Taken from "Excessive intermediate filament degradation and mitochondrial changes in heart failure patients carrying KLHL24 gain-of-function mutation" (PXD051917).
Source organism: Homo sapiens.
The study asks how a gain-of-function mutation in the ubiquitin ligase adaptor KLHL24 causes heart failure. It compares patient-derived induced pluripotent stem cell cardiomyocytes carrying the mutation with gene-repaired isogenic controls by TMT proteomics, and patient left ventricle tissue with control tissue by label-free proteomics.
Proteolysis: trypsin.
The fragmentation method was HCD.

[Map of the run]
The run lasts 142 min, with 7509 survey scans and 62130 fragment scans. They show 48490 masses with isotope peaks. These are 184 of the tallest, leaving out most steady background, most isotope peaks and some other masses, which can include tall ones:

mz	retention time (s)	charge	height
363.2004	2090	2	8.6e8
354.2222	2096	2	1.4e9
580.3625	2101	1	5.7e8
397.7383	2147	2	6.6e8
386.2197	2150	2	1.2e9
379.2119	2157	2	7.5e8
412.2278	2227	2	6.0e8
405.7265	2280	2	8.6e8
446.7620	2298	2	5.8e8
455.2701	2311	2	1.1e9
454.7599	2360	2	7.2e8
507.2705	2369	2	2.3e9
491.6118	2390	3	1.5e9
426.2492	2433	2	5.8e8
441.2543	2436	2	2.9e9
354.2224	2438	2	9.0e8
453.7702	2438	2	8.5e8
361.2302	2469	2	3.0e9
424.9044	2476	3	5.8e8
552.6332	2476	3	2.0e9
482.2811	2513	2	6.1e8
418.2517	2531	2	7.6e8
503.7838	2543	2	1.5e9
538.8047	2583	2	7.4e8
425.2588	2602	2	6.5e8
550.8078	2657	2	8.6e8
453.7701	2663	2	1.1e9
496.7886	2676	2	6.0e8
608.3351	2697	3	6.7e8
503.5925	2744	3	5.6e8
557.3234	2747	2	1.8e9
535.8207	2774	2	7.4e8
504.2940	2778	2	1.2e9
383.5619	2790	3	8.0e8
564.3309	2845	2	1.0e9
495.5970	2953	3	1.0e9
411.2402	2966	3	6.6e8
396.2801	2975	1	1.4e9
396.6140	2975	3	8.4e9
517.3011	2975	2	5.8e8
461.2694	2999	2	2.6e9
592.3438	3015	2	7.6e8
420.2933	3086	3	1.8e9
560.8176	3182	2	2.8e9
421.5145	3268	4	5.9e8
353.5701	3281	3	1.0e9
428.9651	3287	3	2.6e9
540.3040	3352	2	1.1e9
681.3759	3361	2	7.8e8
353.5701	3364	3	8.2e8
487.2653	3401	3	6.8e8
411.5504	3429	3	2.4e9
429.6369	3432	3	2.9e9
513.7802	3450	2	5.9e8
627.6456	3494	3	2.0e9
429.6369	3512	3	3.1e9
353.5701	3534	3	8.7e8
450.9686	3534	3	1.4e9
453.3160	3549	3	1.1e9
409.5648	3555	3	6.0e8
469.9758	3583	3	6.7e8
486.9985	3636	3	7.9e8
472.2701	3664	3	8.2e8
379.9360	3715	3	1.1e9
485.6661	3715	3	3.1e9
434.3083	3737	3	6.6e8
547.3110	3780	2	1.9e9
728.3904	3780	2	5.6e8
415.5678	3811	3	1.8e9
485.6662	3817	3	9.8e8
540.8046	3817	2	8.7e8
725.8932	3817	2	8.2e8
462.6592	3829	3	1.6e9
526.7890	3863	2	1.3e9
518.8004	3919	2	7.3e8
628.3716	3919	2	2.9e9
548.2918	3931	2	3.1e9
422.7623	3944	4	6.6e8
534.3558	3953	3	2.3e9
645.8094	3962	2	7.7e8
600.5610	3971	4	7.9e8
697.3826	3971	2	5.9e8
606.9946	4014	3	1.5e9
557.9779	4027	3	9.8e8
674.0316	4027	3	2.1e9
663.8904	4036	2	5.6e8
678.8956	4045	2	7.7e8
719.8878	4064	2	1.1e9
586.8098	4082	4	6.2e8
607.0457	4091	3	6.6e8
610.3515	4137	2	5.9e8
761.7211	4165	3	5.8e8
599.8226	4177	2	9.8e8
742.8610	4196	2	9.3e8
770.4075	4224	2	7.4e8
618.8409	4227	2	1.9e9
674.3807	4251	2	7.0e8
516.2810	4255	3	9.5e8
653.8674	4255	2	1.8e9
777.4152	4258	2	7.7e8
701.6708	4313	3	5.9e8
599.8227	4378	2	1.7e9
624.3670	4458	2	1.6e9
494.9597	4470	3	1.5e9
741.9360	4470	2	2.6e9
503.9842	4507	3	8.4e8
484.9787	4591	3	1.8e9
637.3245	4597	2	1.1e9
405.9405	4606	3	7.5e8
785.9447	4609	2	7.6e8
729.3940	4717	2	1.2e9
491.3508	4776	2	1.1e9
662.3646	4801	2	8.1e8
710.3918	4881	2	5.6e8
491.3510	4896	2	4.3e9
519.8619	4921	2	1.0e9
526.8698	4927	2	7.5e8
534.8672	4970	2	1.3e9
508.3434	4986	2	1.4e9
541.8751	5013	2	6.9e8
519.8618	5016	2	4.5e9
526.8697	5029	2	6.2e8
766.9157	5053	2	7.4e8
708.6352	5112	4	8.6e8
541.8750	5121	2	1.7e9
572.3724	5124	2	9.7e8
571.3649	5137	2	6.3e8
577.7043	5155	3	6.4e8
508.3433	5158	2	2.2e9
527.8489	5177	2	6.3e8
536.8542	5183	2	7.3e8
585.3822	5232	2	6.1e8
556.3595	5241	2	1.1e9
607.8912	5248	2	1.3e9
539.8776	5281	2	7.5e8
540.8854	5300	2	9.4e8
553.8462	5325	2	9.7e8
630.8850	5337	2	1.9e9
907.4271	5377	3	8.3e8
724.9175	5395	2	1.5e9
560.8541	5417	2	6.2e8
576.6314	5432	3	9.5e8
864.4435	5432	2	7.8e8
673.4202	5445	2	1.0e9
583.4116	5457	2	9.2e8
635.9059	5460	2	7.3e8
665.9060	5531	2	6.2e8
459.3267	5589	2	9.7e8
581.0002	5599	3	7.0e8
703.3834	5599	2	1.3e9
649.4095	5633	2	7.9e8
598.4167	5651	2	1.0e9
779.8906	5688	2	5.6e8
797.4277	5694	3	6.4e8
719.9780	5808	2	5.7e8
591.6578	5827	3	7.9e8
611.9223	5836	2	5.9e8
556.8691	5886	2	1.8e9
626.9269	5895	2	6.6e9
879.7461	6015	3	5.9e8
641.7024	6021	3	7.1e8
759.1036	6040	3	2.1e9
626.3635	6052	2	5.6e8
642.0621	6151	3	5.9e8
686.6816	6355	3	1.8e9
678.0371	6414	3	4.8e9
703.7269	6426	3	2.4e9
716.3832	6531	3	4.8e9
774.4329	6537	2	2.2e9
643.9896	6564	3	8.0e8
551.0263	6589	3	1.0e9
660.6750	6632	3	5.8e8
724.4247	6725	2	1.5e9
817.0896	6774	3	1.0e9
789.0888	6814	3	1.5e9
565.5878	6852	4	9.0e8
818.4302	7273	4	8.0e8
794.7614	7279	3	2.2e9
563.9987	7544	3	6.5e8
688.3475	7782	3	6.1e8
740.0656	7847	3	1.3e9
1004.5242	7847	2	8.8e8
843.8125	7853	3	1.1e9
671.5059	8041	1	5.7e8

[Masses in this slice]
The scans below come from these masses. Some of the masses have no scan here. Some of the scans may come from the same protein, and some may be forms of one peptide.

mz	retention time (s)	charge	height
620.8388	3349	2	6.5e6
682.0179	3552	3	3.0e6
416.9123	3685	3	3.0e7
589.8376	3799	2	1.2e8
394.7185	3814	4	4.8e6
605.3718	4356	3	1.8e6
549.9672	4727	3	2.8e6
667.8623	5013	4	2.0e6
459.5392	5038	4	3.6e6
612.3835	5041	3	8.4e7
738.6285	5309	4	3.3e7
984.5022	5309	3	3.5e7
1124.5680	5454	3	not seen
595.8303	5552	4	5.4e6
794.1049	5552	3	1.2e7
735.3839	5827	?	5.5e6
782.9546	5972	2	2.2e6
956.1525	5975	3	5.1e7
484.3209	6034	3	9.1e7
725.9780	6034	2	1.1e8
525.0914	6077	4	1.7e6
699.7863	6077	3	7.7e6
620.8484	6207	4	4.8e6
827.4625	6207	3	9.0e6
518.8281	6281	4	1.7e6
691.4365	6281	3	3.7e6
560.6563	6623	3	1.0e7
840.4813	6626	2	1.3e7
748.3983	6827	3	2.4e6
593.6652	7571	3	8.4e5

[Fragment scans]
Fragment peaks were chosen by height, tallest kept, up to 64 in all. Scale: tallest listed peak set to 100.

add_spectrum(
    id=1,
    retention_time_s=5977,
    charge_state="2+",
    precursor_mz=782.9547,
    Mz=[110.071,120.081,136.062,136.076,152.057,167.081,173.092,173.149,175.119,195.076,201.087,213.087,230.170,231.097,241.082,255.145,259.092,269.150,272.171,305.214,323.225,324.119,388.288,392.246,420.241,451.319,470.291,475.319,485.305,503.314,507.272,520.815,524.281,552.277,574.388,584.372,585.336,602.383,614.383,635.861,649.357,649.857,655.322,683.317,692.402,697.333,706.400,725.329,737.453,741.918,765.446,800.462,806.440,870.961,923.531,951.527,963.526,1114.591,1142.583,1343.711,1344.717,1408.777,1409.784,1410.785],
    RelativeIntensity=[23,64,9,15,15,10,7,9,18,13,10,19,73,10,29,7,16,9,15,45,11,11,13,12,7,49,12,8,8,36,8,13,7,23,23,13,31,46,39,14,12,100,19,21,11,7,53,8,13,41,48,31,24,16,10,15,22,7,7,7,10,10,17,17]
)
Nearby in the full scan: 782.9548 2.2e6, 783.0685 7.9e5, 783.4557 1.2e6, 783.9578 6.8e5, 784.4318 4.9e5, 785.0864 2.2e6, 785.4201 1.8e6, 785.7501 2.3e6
Identified fragments:
| m/z | ion |
|---|---|
| 136.076 | Y immonium |
| 305.214 | cleaved tag |
| 451.319 | y1+ |
| 475.319 | a2+ |
| 485.305 | b2-H2O+ |
| 503.314 | b2+ |
| 574.388 | a3+ |
| 584.372 | b3-H2O+ |
| 602.383 | b3+ |
| 614.383 | y2+ |
| 737.453 | a4+ |
| 765.446 | b4+ |
| 800.462 | y3+ |
| 923.531 | a5+ |
| 951.527 | b5+ |
| 963.526 | y4+ |
| 1114.591 | b6+ |
Assignment: [TMTpro]-PTVYWYK[TMTpro]
Posterior probability: 98%
Other possibilities: none in contention

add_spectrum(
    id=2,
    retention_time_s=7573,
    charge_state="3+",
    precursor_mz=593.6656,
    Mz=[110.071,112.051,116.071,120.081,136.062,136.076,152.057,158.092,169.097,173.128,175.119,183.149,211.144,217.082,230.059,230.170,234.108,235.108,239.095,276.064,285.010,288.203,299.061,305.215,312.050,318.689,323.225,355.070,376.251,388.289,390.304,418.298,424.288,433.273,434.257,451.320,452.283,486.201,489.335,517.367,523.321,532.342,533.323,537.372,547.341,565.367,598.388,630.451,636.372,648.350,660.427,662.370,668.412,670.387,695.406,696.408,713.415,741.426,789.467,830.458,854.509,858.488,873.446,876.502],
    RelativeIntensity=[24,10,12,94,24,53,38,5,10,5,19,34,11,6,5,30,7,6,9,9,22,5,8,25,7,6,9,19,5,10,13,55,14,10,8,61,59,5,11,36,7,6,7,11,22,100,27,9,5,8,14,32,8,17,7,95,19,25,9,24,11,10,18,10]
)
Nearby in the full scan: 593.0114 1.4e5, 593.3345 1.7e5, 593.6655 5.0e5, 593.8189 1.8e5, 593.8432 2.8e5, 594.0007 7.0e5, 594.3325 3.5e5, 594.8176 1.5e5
Identified fragments:
| m/z | ion |
|---|---|
| 120.081 | F immonium |
| 305.215 | cleaved tag |
| 424.288 | a1+ |
| 451.320 | y1+ |
| 452.283 | b1+ |
| 486.201 | int PIC[Carbamidomethyl]D |
| 537.372 | a2+ |
| 565.367 | b2+ |
| 598.388 | y2+ |
| 668.412 | a3+ |
| 695.406 | y3-H2O+ |
| 696.408 | b3+ |
| 713.415 | y3+ |
| 873.446 | y4+ |
Assignment: [TMTpro]-FIMPIC[Carbamidomethyl]DFK[TMTpro]
Posterior probability: 95%
Other possibilities: none in contention

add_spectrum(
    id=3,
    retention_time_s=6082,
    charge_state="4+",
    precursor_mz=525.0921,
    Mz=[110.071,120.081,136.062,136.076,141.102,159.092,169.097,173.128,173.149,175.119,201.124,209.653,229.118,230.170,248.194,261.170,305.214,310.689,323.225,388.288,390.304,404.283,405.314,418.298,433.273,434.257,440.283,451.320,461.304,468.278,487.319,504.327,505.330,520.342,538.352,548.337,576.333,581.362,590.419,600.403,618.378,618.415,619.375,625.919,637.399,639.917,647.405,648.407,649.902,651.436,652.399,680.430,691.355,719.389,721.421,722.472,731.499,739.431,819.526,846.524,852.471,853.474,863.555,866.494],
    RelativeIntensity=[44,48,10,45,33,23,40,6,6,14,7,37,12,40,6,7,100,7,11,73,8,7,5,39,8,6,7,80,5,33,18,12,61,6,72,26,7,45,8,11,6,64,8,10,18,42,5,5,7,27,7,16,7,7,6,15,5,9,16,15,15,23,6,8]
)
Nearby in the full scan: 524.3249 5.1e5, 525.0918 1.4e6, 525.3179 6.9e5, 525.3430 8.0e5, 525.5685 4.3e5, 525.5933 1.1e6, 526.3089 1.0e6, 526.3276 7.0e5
Identified fragments:
| m/z | ion |
|---|---|
| 261.170 | y2-NH3++ |
| 305.214 | cleaved tag |
| 390.304 | a1+ |
| 418.298 | b1+ |
| 451.320 | y1+ |
| 487.319 | b2-H2O+ |
| 505.330 | b2+ |
| 520.342 | y2-H2O+ |
| 538.352 | y2+ |
| 590.419 | a3+ |
| 600.403 | b3-H2O+ |
| 618.415 | b3+ |
| 639.917 | b6++ |
| 651.436 | y3+ |
| 722.472 | y4+ |
| 731.499 | b4+ |
| 819.526 | y5+ |
| 846.524 | b5+ |
Assignment: [TMTpro]-ISLIDK[TMTpro]PAISK[TMTpro]
Posterior probability: 99%
Other possibilities: none in contention

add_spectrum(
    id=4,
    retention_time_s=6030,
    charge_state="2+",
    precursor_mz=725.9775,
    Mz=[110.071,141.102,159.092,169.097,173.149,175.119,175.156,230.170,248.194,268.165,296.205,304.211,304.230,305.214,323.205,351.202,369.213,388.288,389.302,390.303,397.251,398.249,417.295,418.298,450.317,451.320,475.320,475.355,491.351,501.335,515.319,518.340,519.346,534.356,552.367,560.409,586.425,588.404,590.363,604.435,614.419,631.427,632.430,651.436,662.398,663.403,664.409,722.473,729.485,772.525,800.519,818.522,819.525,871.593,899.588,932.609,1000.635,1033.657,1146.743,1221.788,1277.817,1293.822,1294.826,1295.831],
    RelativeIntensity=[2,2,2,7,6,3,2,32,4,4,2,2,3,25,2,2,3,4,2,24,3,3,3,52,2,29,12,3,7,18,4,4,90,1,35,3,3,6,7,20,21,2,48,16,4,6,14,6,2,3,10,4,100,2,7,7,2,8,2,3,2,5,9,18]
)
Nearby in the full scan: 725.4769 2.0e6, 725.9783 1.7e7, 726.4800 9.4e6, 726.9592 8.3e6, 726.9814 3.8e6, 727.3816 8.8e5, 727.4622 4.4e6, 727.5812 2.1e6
Identified fragments:
| m/z | ion |
|---|---|
| 141.102 | int PA-CO |
| 169.097 | int PA |
| 268.165 | int PAV |
| 305.214 | cleaved tag |
| 369.213 | int PAVT |
| 390.303 | a1+ |
| 418.298 | b1+ |
| 451.320 | y1+ |
| 491.351 | a2+ |
| 501.335 | b2-H2O+ |
| 519.346 | b2+ |
| 534.356 | y2-H2O+ |
| 552.367 | y2+ |
| 604.435 | a3+ |
| 614.419 | b3-H2O+ |
| 632.430 | b3+ |
| 651.436 | y3+ |
| 722.473 | y4+ |
| 729.485 | b4+ |
| 772.525 | a5+ |
| 800.519 | b5+ |
| 819.525 | y5+ |
| 871.593 | a6+ |
| 899.588 | b6+ |
| 932.609 | y6+ |
| 1000.635 | b7+ |
| 1033.657 | y7+ |
Assignment: [TMTpro]-LTIPAVTK[TMTpro]
Posterior probability: 99%
Other possibilities: none in contention

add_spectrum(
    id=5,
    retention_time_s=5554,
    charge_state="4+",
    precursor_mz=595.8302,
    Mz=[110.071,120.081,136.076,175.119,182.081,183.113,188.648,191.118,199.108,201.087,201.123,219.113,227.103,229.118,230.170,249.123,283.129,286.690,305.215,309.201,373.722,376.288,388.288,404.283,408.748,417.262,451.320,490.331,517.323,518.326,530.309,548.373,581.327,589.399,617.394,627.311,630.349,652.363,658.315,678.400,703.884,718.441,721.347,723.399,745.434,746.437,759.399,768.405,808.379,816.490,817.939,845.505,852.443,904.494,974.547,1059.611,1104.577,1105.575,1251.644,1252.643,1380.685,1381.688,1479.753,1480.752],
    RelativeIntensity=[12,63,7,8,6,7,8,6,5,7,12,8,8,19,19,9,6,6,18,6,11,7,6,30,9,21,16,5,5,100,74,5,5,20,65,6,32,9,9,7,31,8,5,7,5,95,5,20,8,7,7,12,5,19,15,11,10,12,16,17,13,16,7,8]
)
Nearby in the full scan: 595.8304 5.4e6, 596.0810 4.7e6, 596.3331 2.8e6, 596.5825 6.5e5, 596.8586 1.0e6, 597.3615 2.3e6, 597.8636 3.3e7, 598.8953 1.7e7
Identified fragments:
| m/z | ion |
|---|---|
| 120.081 | F immonium |
| 191.118 | int FA-CO |
| 199.108 | int EP-CO |
| 201.087 | int AE |
| 201.123 | int VE-CO |
| 219.113 | int FA |
| 227.103 | int EP |
| 229.118 | int VE |
| 305.215 | cleaved tag |
| 376.288 | a1+ |
| 404.283 | b1+ |
| 408.748 | y4-NH3++ |
| 417.262 | y4++ |
| 451.320 | y1+ |
| 490.331 | a2+ |
| 518.326 | b2+ |
| 530.309 | y6++ |
| 589.399 | a3+ |
| 617.394 | b3+ |
| 630.349 | y8++ |
| 703.884 | y9++ |
| 718.441 | a4+ |
| 746.437 | b4+ |
| 759.399 | y10-H2O++ |
| 768.405 | y10++ |
| 816.490 | y4-NH3+ |
| 817.939 | y11++ |
| 845.505 | b5+ |
| 974.547 | b6+ |
| 1059.611 | y6+ |
Assignment: [TMTpro]-VNVEVEFAEPEPERK[TMTpro]
Posterior probability: 99%
Other possibilities: none in contention

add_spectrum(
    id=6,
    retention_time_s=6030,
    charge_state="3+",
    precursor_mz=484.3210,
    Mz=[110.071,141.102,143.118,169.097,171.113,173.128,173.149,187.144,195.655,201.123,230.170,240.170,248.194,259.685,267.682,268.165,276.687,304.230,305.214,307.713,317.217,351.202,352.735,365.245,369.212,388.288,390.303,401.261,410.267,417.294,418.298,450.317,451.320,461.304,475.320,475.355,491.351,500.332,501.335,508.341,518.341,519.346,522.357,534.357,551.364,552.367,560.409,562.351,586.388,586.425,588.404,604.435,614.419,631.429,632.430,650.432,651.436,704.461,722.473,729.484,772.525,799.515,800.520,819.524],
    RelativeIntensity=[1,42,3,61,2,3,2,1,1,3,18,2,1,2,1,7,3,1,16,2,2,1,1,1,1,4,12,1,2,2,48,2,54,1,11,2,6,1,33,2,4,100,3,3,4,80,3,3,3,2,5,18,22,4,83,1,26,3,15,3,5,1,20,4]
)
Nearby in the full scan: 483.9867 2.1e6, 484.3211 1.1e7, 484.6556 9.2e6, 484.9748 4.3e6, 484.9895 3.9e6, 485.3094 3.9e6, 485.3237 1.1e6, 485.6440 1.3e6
Same neutral mass as scan 4, at another charge and at about the same time. Recurring here: scan 4's b3+, b4+, b5+, y1+, y2+, y3+, y4+ and y5+.
Identified fragments:
| m/z | ion |
|---|---|
| 141.102 | int PA-CO |
| 143.118 | int AV-CO |
| 169.097 | int PA |
| 171.113 | int AV |
| 173.128 | int VT-CO |
| 201.123 | int VT |
| 267.682 | y2-H2O++ |
| 268.165 | int PAV |
| 276.687 | y2++ |
| 305.214 | cleaved tag |
| 317.217 | y3-H2O++ |
| 352.735 | y4-H2O++ |
| 369.212 | int PAVT |
| 390.303 | a1+ |
| 401.261 | y5-H2O++ |
| 410.267 | y5++ |
| 418.298 | b1+ |
| 451.320 | y1+ |
| 491.351 | a2+ |
| 501.335 | b2-H2O+ |
| 519.346 | b2+ |
| 534.357 | y2-H2O+ |
| 552.367 | y2+ |
| 604.435 | a3+ |
| 614.419 | b3-H2O+ |
| 632.430 | b3+ |
| 651.436 | y3+ |
| 704.461 | y4-H2O+ |
| 722.473 | y4+ |
| 729.484 | b4+ |
| 772.525 | a5+ |
| 800.520 | b5+ |
| 819.524 | y5+ |
Assignment: [TMTpro]-LTIPAVTK[TMTpro]
Posterior probability: 99%
Other possibilities: none in contention

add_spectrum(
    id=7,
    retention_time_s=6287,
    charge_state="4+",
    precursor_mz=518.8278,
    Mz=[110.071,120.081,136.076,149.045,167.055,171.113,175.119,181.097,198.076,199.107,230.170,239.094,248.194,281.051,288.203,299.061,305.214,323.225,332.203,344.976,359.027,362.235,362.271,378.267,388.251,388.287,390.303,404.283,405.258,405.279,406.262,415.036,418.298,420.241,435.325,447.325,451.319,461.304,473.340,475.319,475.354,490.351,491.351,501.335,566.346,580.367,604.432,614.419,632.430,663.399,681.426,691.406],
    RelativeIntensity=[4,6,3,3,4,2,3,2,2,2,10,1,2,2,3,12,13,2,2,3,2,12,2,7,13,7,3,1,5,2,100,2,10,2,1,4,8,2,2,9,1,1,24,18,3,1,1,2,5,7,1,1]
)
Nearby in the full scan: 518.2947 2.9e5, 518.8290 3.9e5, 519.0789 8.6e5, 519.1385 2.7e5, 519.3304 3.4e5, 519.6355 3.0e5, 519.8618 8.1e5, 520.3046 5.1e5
Identified fragments:
| m/z | ion |
|---|---|
| 120.081 | F immonium |
| 305.214 | cleaved tag |
| 332.203 | y3++ |
| 390.303 | a1+ |
| 418.298 | b1+ |
| 451.319 | y1+ |
| 491.351 | a2+ |
| 501.335 | b2-H2O+ |
| 566.346 | y2+ |
| 604.432 | a3+ |
| 614.419 | b3-H2O+ |
| 632.430 | b3+ |
| 663.399 | y3+ |
| 681.426 | int TFK[TMTpro] |
Assignment: [TMTpro]-ITIPTFK[TMTpro]PDK[TMTpro]
Posterior probability: 98%
Other possibilities: none in contention

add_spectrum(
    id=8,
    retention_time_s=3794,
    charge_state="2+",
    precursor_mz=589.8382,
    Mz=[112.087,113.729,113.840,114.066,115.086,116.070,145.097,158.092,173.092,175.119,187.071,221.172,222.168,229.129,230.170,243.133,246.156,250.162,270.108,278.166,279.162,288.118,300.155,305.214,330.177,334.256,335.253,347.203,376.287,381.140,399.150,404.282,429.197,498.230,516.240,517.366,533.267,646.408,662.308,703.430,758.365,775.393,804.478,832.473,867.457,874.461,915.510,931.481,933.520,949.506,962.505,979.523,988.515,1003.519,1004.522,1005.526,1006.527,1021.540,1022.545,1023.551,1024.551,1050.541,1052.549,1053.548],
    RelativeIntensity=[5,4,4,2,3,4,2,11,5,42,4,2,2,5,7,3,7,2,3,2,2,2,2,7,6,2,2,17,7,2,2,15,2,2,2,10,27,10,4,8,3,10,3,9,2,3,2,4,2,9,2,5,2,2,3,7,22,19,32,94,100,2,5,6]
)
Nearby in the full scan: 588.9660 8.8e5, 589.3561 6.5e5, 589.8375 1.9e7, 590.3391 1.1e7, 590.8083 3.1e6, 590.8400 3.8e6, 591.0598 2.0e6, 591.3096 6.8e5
Identified fragments:
| m/z | ion |
|---|---|
| 112.087 | R-NH3 immonium |
| 158.092 | y1-NH3+ |
| 175.119 | y1+ |
| 229.129 | y2-NH3+ |
| 246.156 | y2+ |
| 270.108 | int GET-H2O |
| 288.118 | int GET |
| 300.155 | int LEG |
| 305.214 | cleaved tag |
| 330.177 | y3-NH3+ |
| 347.203 | y3+ |
| 376.287 | a1+ |
| 404.282 | b1+ |
| 429.197 | int LEGE |
| 516.240 | y5-NH3+ |
| 517.366 | b2+ |
| 533.267 | y5+ |
| 646.408 | b3+ |
| 662.308 | y6+ |
| 703.430 | b4+ |
| 758.365 | y7-NH3+ |
| 775.393 | y7+ |
| 804.478 | a5+ |
| 832.473 | b5+ |
| 915.510 | b6-H2O+ |
| 933.520 | b6+ |
Assignment: [TMTpro]-VLEGETAR
Posterior probability: 99%
Other possibilities: none in contention

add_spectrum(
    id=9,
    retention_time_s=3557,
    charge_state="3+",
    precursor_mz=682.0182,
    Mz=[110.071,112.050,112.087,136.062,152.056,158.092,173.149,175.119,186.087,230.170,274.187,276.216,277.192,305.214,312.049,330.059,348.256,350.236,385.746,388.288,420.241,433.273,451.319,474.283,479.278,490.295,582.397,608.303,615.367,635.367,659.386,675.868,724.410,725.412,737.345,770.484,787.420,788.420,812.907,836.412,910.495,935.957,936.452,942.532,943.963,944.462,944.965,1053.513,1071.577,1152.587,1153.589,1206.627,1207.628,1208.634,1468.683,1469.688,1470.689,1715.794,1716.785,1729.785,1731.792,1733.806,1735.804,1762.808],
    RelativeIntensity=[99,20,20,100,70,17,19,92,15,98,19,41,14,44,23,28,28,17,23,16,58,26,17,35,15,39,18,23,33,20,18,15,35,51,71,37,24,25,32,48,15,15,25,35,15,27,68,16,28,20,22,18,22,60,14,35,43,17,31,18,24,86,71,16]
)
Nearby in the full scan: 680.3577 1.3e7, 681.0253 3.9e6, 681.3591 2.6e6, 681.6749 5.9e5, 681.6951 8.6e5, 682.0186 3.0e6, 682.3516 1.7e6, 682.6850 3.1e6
Identified fragments:
| m/z | ion |
|---|---|
| 110.071 | H immonium |
| 112.087 | R-NH3 immonium |
| 158.092 | y1-NH3+ |
| 175.119 | y1+ |
| 305.214 | cleaved tag |
| 385.746 | y3++ |
| 420.241 | b1+ |
| 608.303 | b3+ |
| 737.345 | b4+ |
| 770.484 | y3+ |
| 812.907 | y11++ |
| 836.412 | b5+ |
| 942.532 | y5+ |
| 1071.577 | y6+ |
| 1208.634 | y7+ |
Assignment: [TMTpro]-DGMEVHEGDK[TMTpro]YR
Posterior probability: 99%
Other possibilities: none in contention

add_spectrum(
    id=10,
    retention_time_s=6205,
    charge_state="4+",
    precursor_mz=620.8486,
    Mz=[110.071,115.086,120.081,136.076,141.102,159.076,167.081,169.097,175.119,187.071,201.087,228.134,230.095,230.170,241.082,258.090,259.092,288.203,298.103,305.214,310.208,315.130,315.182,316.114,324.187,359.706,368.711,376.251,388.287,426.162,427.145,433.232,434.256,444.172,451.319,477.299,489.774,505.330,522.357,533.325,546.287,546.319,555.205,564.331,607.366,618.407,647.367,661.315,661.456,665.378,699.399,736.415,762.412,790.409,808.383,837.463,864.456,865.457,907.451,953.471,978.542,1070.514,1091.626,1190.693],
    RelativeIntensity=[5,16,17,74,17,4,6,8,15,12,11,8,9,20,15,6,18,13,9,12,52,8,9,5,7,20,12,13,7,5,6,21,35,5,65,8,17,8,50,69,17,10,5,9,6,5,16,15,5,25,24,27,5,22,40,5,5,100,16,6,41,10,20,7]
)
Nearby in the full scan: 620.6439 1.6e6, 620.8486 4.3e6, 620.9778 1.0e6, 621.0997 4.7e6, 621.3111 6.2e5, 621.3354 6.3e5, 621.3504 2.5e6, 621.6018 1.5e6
Identified fragments:
| m/z | ion |
|---|---|
| 298.103 | int GEE-H2O |
| 305.214 | cleaved tag |
| 310.208 | y3++ |
| 315.130 | int QGE |
| 316.114 | int GEE |
| 376.251 | b1+ |
| 444.172 | int QGEE |
| 451.319 | y1+ |
| 477.299 | b2+ |
| 505.330 | y2-NH3+ |
| 522.357 | y2+ |
| 546.319 | b3-H2O+ |
| 564.331 | b3+ |
| 647.367 | b4-H2O+ |
| 665.378 | b4+ |
| 736.415 | b5+ |
| 837.463 | a6+ |
| 865.457 | b6+ |
| 978.542 | b7+ |
| 1091.626 | b8+ |
| 1190.693 | b9+ |
Assignment: [TMTpro]-ATSTAELLVQGEEEVPAK[TMTpro]
Posterior probability: 99%
Other possibilities: none in contention
Probable co-eluting peptide: [TMTpro]-EVPC[Carbamidomethyl]YVFDEELR (3+, m/z 620.64): y1+ 175.119, y2+ 288.203, b2+ 533.325, y4+ 546.287, y5+ 661.315, b4+ 790.409, y6+ 808.383, y7+ 907.451, b5+ 953.471, y8+ 1070.514

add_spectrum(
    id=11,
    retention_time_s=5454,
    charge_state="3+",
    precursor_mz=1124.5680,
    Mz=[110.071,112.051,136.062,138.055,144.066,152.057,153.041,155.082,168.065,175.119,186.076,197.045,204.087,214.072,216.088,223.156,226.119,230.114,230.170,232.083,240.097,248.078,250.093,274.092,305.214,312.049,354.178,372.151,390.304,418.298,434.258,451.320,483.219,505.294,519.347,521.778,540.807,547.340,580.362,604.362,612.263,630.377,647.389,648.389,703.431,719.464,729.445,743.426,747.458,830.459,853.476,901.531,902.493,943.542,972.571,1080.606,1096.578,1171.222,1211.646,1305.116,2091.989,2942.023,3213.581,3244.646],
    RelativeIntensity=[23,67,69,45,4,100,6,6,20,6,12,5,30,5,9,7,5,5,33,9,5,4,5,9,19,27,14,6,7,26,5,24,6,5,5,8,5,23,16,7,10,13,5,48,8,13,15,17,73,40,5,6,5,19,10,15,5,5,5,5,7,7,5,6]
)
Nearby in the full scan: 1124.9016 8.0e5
Identified fragments:
| m/z | ion |
|---|---|
| 110.071 | H immonium |
| 226.119 | int PGA |
| 305.214 | cleaved tag |
| 354.178 | int PGAQ |
| 372.151 | int QQD |
| 390.304 | a1+ |
| 418.298 | b1+ |
| 451.320 | y1+ |
| 483.219 | int PGAQE |
| 519.347 | a2+ |
| 540.807 | y6++ |
| 547.340 | b2+ |
| 580.362 | y2+ |
| 612.263 | int PGAQEE |
| 630.377 | b3-H2O+ |
| 648.389 | b3+ |
| 719.464 | a4+ |
| 729.445 | b4-H2O+ |
| 743.426 | y3+ |
| 747.458 | b4+ |
| 830.459 | y4+ |
| 901.531 | b6+ |
| 943.542 | y5+ |
| 972.571 | b7+ |
| 1080.606 | y6+ |
| 1211.646 | y7+ |
Assignment: [TMTpro]-LETVPGAQEETTTQQDQMHLSYEK[TMTpro]
Posterior probability: 99%
Other possibilities: none in contention

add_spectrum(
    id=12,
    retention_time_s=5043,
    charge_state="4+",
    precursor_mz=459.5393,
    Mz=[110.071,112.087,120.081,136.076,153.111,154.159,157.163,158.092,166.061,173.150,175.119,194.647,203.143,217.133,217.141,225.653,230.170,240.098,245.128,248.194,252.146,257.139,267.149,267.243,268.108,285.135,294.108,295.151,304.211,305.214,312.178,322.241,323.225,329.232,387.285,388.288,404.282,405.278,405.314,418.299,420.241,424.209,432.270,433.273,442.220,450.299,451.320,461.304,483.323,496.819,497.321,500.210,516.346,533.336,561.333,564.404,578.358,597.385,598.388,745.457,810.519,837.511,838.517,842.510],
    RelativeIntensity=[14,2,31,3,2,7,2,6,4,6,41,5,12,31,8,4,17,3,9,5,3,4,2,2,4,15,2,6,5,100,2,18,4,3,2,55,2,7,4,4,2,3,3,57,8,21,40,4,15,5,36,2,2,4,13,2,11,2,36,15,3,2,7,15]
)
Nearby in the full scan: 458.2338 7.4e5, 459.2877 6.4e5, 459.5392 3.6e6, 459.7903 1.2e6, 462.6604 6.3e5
Identified fragments:
| m/z | ion |
|---|---|
| 120.081 | F immonium |
| 305.214 | cleaved tag |
| 405.278 | a1+ |
| 433.273 | b1+ |
| 451.320 | y1+ |
| 497.321 | b3++ |
| 533.336 | a2+ |
| 561.333 | b2+ |
| 598.388 | y2+ |
| 745.457 | y3+ |
| 842.510 | y4+ |
Assignment: [TMTpro]-QQK[TMTpro]PFFK[TMTpro]
Posterior probability: 99%
Other possibilities: none in contention

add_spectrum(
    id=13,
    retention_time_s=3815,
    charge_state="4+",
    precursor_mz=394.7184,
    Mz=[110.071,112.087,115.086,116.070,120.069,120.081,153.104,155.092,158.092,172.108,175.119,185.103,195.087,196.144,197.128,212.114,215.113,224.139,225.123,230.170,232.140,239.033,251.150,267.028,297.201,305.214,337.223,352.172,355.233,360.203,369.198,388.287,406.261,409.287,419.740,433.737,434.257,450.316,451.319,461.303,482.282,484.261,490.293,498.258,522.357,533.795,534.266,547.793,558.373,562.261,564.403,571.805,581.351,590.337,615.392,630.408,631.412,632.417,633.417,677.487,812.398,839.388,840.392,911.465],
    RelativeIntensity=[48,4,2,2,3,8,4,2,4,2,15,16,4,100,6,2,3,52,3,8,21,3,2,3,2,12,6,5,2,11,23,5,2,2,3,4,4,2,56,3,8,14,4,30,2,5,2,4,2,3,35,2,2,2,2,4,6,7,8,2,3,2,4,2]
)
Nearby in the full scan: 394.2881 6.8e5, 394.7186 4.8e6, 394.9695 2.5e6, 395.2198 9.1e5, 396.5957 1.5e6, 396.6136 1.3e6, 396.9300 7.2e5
Identified fragments:
| m/z | ion |
|---|---|
| 110.071 | H immonium |
| 112.087 | R-NH3 immonium |
| 120.081 | F immonium |
| 158.092 | y1-NH3+ |
| 175.119 | y1+ |
| 185.103 | y3++ |
| 215.113 | y2-NH3+ |
| 232.140 | y2+ |
| 305.214 | cleaved tag |
| 352.172 | y3-NH3+ |
| 360.203 | b3++ |
| 369.198 | y3+ |
| 406.261 | a1+ |
| 433.737 | b4++ |
| 434.257 | b1+ |
| 482.282 | y4+ |
| 498.258 | b5++ |
| 547.793 | b6++ |
| 562.261 | int ERFE |
| 571.805 | y9++ |
| 581.351 | y5+ |
Assignment: [TMTpro]-EERFEVLHGR
Posterior probability: 99%
Other possibilities: none in contention

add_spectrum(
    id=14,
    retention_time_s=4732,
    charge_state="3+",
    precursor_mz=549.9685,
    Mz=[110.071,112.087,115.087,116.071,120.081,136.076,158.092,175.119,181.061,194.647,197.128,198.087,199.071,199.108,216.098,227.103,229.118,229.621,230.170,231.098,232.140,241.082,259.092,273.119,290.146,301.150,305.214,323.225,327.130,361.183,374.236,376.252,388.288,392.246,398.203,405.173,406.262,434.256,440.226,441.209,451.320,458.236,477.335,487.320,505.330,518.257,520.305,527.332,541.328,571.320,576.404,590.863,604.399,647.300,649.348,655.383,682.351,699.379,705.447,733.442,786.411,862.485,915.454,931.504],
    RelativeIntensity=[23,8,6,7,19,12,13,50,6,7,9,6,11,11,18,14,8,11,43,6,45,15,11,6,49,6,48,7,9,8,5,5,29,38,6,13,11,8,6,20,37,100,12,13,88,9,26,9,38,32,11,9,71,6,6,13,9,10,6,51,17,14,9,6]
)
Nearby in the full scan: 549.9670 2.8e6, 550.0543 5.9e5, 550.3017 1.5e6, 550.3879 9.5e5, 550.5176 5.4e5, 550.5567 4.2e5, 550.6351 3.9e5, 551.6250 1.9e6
Identified fragments:
| m/z | ion |
|---|---|
| 112.087 | R-NH3 immonium |
| 158.092 | y1-NH3+ |
| 175.119 | y1+ |
| 198.087 | int SQ-H2O |
| 199.108 | int PE-CO |
| 216.098 | int SQ |
| 227.103 | int PE |
| 229.118 | int VE |
| 229.621 | y4++ |
| 231.098 | int EE-CO |
| 232.140 | y2+ |
| 241.082 | int EE-H2O |
| 259.092 | int EE |
| 305.214 | cleaved tag |
| 361.183 | y3+ |
| 392.246 | b1+ |
| 440.226 | y4-H2O+ |
| 441.209 | y4-NH3+ |
| 458.236 | y4+ |
| 477.335 | a2+ |
| 487.320 | b2-H2O+ |
| 505.330 | b2+ |
| 571.320 | y5+ |
| 576.404 | a3+ |
| 604.399 | b3+ |
| 682.351 | y6-NH3+ |
| 699.379 | y6+ |
| 705.447 | a4+ |
| 733.442 | b4+ |
| 786.411 | y7+ |
| 862.485 | b5+ |
| 915.454 | y8+ |
| 931.504 | b6-H2O+ |
Assignment: [TMTpro]-SLVEESQLPEGR
Posterior probability: 99%
Other possibilities: none in contention

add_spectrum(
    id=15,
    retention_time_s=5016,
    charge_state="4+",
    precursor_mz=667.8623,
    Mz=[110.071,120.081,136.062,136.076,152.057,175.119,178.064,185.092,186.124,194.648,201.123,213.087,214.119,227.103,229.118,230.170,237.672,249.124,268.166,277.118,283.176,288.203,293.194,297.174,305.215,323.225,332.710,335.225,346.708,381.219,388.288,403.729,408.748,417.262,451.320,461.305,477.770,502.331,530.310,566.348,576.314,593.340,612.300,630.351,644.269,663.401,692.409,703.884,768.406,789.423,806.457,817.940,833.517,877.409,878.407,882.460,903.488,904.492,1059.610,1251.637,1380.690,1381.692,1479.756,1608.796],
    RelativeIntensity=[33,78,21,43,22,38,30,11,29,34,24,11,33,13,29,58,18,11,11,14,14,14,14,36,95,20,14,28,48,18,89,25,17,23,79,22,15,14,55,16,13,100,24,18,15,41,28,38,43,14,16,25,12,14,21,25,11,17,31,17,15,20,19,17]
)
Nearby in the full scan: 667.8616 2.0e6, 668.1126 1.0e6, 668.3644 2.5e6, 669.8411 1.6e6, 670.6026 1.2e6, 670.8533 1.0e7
Against scan 5, this peptide measures about 288.13 Da heavier. Recurring here: that scan's y1+, y4++, y6+, y6++, y8++, y9++, y10++ and y11++. Shifted by that mass: scan 5's b1+ to 692.409 (b3+ here), b2+ to 806.457 (b4+ here).
Identified fragments:
| m/z | ion |
|---|---|
| 120.081 | F immonium |
| 297.174 | b2++ |
| 305.215 | cleaved tag |
| 346.708 | b3++ |
| 403.729 | b4++ |
| 408.748 | y4-NH3++ |
| 417.262 | y4++ |
| 451.320 | y1+ |
| 530.310 | y6++ |
| 576.314 | b2-NH3+ |
| 593.340 | b2+ |
| 630.351 | y8++ |
| 692.409 | b3+ |
| 703.884 | y9++ |
| 768.406 | y10++ |
| 789.423 | b4-NH3+ |
| 806.457 | b4+ |
| 817.940 | y11++ |
| 833.517 | y4+ |
| 882.460 | y12++ |
| 1059.610 | y6+ |
Assignment: C[Carbamidomethyl]K[TMTpro]VNVEVEFAEPEPERK[TMTpro]
Posterior probability: 99%
Other possibilities: none in contention

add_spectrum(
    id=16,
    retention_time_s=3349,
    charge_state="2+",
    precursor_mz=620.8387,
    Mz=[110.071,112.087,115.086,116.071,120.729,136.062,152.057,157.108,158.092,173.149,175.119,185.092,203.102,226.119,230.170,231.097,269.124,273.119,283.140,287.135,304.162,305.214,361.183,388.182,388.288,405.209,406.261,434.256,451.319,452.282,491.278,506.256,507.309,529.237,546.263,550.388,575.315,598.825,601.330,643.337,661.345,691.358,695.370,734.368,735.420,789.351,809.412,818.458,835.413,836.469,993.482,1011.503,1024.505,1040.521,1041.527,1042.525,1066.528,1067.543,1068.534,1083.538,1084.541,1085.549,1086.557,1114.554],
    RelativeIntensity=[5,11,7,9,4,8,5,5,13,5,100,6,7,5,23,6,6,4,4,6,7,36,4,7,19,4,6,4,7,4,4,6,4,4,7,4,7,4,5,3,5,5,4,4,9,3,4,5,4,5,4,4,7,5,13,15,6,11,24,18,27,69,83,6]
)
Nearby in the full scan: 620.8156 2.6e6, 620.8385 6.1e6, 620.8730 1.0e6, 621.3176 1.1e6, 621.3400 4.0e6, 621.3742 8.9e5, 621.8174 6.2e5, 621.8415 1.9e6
Identified fragments:
| m/z | ion |
|---|---|
| 112.087 | R-NH3 immonium |
| 157.108 | y1-H2O+ |
| 158.092 | y1-NH3+ |
| 175.119 | y1+ |
| 287.135 | y2-NH3+ |
| 304.162 | y2+ |
| 305.214 | cleaved tag |
| 388.182 | y3-NH3+ |
| 405.209 | y3+ |
| 406.261 | b1+ |
| 506.256 | y4+ |
| 507.309 | b2+ |
| 601.330 | y5-H2O+ |
| 734.368 | y6+ |
| 735.420 | b4+ |
| 818.458 | b5-H2O+ |
| 835.413 | y7+ |
| 836.469 | b5+ |
Assignment: [TMTpro]-TTDLTTER
Posterior probability: 99%
Other possibilities: none in contention
Probable co-eluting peptide: [TMTpro]-FNENAADR (2+, m/z 620.82): y3+ 361.183, y5+ 546.263, b3+ 695.370, y7+ 789.351, b4+ 809.412

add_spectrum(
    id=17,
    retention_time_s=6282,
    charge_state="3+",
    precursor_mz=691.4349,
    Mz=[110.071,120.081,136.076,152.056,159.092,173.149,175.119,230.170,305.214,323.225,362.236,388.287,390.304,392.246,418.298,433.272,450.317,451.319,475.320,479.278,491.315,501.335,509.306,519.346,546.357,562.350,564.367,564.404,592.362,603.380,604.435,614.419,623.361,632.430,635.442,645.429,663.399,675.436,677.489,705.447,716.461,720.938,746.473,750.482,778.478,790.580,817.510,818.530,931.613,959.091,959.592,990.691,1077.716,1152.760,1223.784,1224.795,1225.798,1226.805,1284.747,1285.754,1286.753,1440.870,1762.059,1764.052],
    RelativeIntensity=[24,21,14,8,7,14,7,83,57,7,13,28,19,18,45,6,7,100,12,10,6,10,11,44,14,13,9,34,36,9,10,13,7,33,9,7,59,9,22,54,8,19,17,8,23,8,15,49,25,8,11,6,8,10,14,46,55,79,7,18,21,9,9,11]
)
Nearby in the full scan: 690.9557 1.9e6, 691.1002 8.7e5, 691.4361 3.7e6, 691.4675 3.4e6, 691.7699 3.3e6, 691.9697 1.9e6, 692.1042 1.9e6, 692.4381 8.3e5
The same neutral mass as scan 7, in a different charge state and at about the same time. Recurring here: scan 7's b1+, b3+, y1+ and y3+.
Identified fragments:
| m/z | ion |
|---|---|
| 120.081 | F immonium |
| 305.214 | cleaved tag |
| 390.304 | a1+ |
| 418.298 | b1+ |
| 451.319 | y1+ |
| 501.335 | b2-H2O+ |
| 519.346 | b2+ |
| 604.435 | a3+ |
| 614.419 | b3-H2O+ |
| 632.430 | b3+ |
| 663.399 | y3+ |
| 705.447 | b7++ |
| 720.938 | y7++ |
| 778.478 | int PTFK[TMTpro] |
| 959.592 | b6-H2O+ |
| 1440.870 | y7+ |
Assignment: [TMTpro]-ITIPTFK[TMTpro]PDK[TMTpro]
Posterior probability: 98%
Other possibilities: none in contention

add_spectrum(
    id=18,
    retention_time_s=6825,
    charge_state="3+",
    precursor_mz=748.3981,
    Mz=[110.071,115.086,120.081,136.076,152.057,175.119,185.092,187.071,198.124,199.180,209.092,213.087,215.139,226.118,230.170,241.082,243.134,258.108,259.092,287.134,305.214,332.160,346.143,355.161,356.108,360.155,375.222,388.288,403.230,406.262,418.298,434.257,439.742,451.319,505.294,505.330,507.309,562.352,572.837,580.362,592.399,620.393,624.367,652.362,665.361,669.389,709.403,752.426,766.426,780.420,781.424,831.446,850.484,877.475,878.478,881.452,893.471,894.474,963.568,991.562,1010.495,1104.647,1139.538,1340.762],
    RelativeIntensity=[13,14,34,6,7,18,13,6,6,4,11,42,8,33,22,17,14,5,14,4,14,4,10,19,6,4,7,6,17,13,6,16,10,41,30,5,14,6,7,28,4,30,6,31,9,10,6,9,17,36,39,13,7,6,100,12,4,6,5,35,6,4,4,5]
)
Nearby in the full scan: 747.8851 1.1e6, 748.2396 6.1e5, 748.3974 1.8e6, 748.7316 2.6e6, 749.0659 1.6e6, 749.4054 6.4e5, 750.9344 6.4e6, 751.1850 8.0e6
Identified fragments:
| m/z | ion |
|---|---|
| 305.214 | cleaved tag |
| 406.262 | b1+ |
| 451.319 | y1+ |
| 507.309 | b2+ |
| 562.352 | y2-H2O+ |
| 580.362 | y2+ |
| 592.399 | a3+ |
| 620.393 | b3+ |
| 709.403 | y3+ |
| 766.426 | y4+ |
| 850.484 | a5+ |
| 878.478 | b5+ |
| 881.452 | y5+ |
| 963.568 | a6+ |
| 991.562 | b6+ |
| 1010.495 | y6+ |
| 1104.647 | b7+ |
| 1139.538 | y7+ |
Assignment: [TMTpro]-TTLEELLEEDGEEK[TMTpro]
Posterior probability: 99%
Other possibilities: none in contention

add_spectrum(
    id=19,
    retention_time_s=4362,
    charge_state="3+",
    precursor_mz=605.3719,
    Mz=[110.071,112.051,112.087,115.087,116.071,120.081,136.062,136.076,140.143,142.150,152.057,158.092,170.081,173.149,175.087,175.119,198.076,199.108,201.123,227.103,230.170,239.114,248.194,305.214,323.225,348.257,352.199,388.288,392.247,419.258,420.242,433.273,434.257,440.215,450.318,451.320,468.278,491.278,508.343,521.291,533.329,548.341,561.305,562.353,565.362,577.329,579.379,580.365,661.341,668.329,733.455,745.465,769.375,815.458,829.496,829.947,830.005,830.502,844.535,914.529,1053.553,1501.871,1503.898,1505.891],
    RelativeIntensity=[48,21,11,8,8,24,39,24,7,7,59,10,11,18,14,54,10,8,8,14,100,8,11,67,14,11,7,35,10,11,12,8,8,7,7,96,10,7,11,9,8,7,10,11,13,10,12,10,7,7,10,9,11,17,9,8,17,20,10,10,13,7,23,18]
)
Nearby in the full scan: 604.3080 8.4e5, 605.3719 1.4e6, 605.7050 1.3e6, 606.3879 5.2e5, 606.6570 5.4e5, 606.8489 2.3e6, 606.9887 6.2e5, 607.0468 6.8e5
Identified fragments:
| m/z | ion |
|---|---|
| 136.076 | Y immonium |
| 305.214 | cleaved tag |
| 451.320 | y1+ |
| 468.278 | b1+ |
| 548.341 | y2-NH3+ |
| 565.362 | y2+ |
| 815.458 | y4+ |
| 914.529 | y5+ |
Assignment: [TMTpro]-YK[TMTpro]VSYNK[TMTpro]
Posterior probability: 98%
Other possibilities: none in contention

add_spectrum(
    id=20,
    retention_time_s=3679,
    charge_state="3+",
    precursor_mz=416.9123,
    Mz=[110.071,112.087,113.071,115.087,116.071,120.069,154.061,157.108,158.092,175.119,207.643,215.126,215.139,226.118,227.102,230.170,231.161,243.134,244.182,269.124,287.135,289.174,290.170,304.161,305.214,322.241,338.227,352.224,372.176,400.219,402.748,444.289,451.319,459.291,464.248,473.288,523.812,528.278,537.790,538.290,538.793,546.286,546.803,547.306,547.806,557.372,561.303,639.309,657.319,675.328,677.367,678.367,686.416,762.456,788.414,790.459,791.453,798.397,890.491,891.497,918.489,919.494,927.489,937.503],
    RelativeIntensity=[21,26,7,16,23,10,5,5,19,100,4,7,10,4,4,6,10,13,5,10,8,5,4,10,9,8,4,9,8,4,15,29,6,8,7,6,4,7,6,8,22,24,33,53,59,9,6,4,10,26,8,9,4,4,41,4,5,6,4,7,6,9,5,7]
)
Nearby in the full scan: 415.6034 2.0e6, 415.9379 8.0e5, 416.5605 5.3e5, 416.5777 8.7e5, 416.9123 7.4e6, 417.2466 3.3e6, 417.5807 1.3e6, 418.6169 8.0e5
Identified fragments:
| m/z | ion |
|---|---|
| 112.087 | R-NH3 immonium |
| 157.108 | y1-H2O+ |
| 158.092 | y1-NH3+ |
| 175.119 | y1+ |
| 231.161 | b1++ |
| 287.135 | y2-NH3+ |
| 304.161 | y2+ |
| 305.214 | cleaved tag |
| 352.224 | b3++ |
| 372.176 | int IEE |
| 400.219 | y3-NH3+ |
| 473.288 | b5++ |
| 528.278 | y4-H2O+ |
| 546.286 | y4+ |
| 557.372 | b2-NH3+ |
| 657.319 | y5-H2O+ |
| 675.328 | y5+ |
| 686.416 | b3-NH3+ |
| 788.414 | y6+ |
Assignment: [TMTpro]-RIEELER
Posterior probability: 40%
Other possibilities: [TMTpro]-RLEELER - 35%; [TMTpro]-RLEEIER - 25%

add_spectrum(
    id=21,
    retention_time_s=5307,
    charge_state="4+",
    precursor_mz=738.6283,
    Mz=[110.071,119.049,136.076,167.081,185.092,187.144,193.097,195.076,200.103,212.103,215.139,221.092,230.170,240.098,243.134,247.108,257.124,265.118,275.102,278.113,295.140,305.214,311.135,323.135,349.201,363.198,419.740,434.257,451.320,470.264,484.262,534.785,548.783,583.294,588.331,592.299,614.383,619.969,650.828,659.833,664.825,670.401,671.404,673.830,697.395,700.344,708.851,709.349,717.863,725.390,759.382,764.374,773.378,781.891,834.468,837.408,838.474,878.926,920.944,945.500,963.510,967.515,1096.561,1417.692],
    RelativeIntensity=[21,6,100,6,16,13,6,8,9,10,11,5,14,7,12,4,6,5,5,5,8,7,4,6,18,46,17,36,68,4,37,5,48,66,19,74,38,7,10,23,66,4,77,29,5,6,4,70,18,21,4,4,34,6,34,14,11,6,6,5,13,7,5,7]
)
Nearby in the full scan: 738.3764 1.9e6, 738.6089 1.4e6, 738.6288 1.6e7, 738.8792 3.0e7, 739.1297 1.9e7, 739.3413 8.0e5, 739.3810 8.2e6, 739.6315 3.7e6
Identified fragments:
| m/z | ion |
|---|---|
| 110.071 | H immonium |
| 136.076 | Y immonium |
| 187.144 | int TL-CO |
| 193.097 | int YG-CO |
| 200.103 | int AQ |
| 215.139 | int TL |
| 221.092 | int YG |
| 243.134 | int LE |
| 257.124 | int QQ |
| 305.214 | cleaved tag |
| 363.198 | b4++ |
| 419.740 | b5++ |
| 434.257 | b1+ |
| 451.320 | y1+ |
| 484.262 | b6++ |
| 548.783 | b7++ |
| 583.294 | b8-H2O++ |
| 588.331 | b3+ |
| 592.299 | b8++ |
| 614.383 | y2+ |
| 664.825 | b9-H2O++ |
| 671.404 | y3+ |
| 673.830 | b9++ |
| 697.395 | a4+ |
| 700.344 | b10-H2O++ |
| 709.349 | b10++ |
| 725.390 | b4+ |
| 764.374 | b11-H2O++ |
| 773.378 | b11++ |
| 834.468 | y4+ |
| 837.408 | b12++ |
| 838.474 | b5+ |
| 878.926 | b13-H2O++ |
| 945.500 | y5-H2O+ |
| 963.510 | y5+ |
| 967.515 | b6+ |
| 1096.561 | b7+ |
| 1417.692 | b10+ |
Assignment: [TMTpro]-EPGHLEESYAQQTTLEYGYK[TMTpro]
Posterior probability: 99%
Other possibilities: none in contention

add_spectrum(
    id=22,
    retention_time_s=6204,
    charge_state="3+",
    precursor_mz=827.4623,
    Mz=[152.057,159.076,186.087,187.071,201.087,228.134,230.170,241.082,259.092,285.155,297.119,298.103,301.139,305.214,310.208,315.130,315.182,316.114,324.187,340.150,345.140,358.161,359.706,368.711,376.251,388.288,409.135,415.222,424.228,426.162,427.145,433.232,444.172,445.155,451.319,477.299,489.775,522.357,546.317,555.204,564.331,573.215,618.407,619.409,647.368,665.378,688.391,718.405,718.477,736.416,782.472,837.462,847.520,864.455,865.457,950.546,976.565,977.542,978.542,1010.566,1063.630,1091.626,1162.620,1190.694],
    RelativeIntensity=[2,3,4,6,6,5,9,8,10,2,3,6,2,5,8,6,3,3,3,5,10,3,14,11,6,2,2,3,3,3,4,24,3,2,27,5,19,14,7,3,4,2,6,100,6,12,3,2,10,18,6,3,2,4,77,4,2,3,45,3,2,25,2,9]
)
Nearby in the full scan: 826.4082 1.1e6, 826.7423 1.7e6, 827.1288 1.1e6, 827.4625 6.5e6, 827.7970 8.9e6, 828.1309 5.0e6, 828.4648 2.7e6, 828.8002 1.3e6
The same neutral mass as scan 10, at another charge and at about the same time. Recurring here: that scan's b5+, b6+, b7+, b8+, b9+, y1+, y2+ and y3++.
Identified fragments:
| m/z | ion |
|---|---|
| 159.076 | int GE-CO |
| 186.087 | int QG |
| 187.071 | int GE |
| 201.087 | int AE |
| 228.134 | int VQ |
| 241.082 | int EE-H2O |
| 259.092 | int EE |
| 285.155 | int VQG |
| 297.119 | int QGE-H2O |
| 298.103 | int GEE-H2O |
| 305.214 | cleaved tag |
| 310.208 | y3++ |
| 315.130 | int QGE |
| 316.114 | int GEE |
| 340.150 | int EEV-H2O |
| 358.161 | int EEV |
| 376.251 | b1+ |
| 444.172 | int QGEE |
| 445.155 | int GEEE |
| 451.319 | y1+ |
| 477.299 | b2+ |
| 522.357 | y2+ |
| 546.317 | b3-H2O+ |
| 564.331 | b3+ |
| 619.409 | y3+ |
| 647.368 | b4-H2O+ |
| 665.378 | b4+ |
| 718.405 | b5-H2O+ |
| 718.477 | y4+ |
| 736.416 | b5+ |
| 837.462 | a6+ |
| 847.520 | y5+ |
| 865.457 | b6+ |
| 950.546 | a7+ |
| 976.565 | y6+ |
| 978.542 | b7+ |
| 1063.630 | a8+ |
| 1091.626 | b8+ |
| 1162.620 | y8+ |
| 1190.694 | b9+ |
Assignment: [TMTpro]-ATSTAELLVQGEEEVPAK[TMTpro]
Posterior probability: 99%
Other possibilities: none in contention

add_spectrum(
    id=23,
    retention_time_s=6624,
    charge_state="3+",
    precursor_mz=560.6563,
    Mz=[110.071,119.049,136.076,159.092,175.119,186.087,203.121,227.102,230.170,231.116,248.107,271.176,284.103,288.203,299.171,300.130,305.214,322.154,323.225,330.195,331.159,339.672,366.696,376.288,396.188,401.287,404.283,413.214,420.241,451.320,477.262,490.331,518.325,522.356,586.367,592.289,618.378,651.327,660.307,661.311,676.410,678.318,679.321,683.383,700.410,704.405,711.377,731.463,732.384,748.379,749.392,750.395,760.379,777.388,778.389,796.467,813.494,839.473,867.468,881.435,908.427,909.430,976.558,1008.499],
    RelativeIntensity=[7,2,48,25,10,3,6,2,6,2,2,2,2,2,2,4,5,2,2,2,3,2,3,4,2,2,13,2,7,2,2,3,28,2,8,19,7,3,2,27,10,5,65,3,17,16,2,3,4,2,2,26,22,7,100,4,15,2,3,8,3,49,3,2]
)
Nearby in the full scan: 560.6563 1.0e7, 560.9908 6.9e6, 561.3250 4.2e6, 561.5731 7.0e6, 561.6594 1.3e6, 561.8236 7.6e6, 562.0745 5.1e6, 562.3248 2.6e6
Identified fragments:
| m/z | ion |
|---|---|
| 136.076 | Y immonium |
| 159.092 | W immonium |
| 175.119 | y1+ |
| 271.176 | y2-NH3+ |
| 288.203 | y2+ |
| 299.171 | int GQL |
| 300.130 | int NGQ |
| 305.214 | cleaved tag |
| 376.288 | a1+ |
| 401.287 | y3+ |
| 404.283 | b1+ |
| 413.214 | int LNGQ |
| 490.331 | a2+ |
| 518.325 | b2+ |
| 586.367 | y5+ |
| 676.410 | a3+ |
| 683.383 | y6-NH3+ |
| 700.410 | y6+ |
| 704.405 | b3+ |
| 796.467 | y7-NH3+ |
| 813.494 | y7+ |
| 839.473 | a4+ |
| 867.468 | b4+ |
| 976.558 | y8+ |
Assignment: [TMTpro]-VNWYLNGQLIR
Posterior probability: 99%
Other possibilities: none in contention

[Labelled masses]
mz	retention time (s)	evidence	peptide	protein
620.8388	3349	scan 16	[TMTpro]-TTDLTTER	TTN
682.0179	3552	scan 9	[TMTpro]-DGMEVHEGDK[TMTpro]YR	TTN
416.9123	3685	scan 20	[TMTpro]-RIEELER (I or L uncertain)	TTN (or a close relative)
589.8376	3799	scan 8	[TMTpro]-VLEGETAR	TTN
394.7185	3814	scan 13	[TMTpro]-EERFEVLHGR	TTN
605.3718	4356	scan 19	[TMTpro]-YK[TMTpro]VSYNK[TMTpro]	TTN
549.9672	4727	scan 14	[TMTpro]-SLVEESQLPEGR	TTN
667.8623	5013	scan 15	C[Carbamidomethyl]K[TMTpro]VNVEVEFAEPEPERK[TMTpro]	TTN
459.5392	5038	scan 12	[TMTpro]-QQK[TMTpro]PFFK[TMTpro]	TTN
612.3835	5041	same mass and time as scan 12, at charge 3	[TMTpro]-QQK[TMTpro]PFFK[TMTpro]	TTN
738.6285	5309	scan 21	[TMTpro]-EPGHLEESYAQQTTLEYGYK[TMTpro]	TTN
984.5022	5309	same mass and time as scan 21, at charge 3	[TMTpro]-EPGHLEESYAQQTTLEYGYK[TMTpro]	TTN
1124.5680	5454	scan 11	[TMTpro]-LETVPGAQEETTTQQDQMHLSYEK[TMTpro]	TTN
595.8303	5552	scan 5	[TMTpro]-VNVEVEFAEPEPERK[TMTpro]	TTN
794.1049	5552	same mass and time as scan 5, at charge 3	[TMTpro]-VNVEVEFAEPEPERK[TMTpro]	TTN
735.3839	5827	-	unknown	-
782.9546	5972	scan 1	[TMTpro]-PTVYWYK[TMTpro]	a variant or close relative of TTN
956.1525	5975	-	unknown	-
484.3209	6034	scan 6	[TMTpro]-LTIPAVTK[TMTpro]	TTN
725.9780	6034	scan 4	[TMTpro]-LTIPAVTK[TMTpro]	TTN
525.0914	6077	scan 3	[TMTpro]-ISLIDK[TMTpro]PAISK[TMTpro]	a variant or close relative of TTN
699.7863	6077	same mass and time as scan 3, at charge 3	[TMTpro]-ISLIDK[TMTpro]PAISK[TMTpro]	a variant or close relative of TTN
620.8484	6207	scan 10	[TMTpro]-ATSTAELLVQGEEEVPAK[TMTpro]	TTN
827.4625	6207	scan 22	[TMTpro]-ATSTAELLVQGEEEVPAK[TMTpro]	TTN
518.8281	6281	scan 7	[TMTpro]-ITIPTFK[TMTpro]PDK[TMTpro]	TTN
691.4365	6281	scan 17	[TMTpro]-ITIPTFK[TMTpro]PDK[TMTpro]	TTN
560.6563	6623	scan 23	[TMTpro]-VNWYLNGQLIR	TTN
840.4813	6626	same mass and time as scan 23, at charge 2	[TMTpro]-VNWYLNGQLIR	TTN
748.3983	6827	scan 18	[TMTpro]-TTLEELLEEDGEEK[TMTpro]	TTN
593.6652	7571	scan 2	[TMTpro]-FIMPIC[Carbamidomethyl]DFK[TMTpro]	a variant or close relative of TTN

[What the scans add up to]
- Scans 1, 2, 3, 4, 5, 6, 7, 8, 9, 10, 11, 12, 13, 14, 15, 16, 17, 18, 19, 20, 21, 22 and 23: 20 peptides of Titin (TTN, Q8WZ42) or of its close relatives.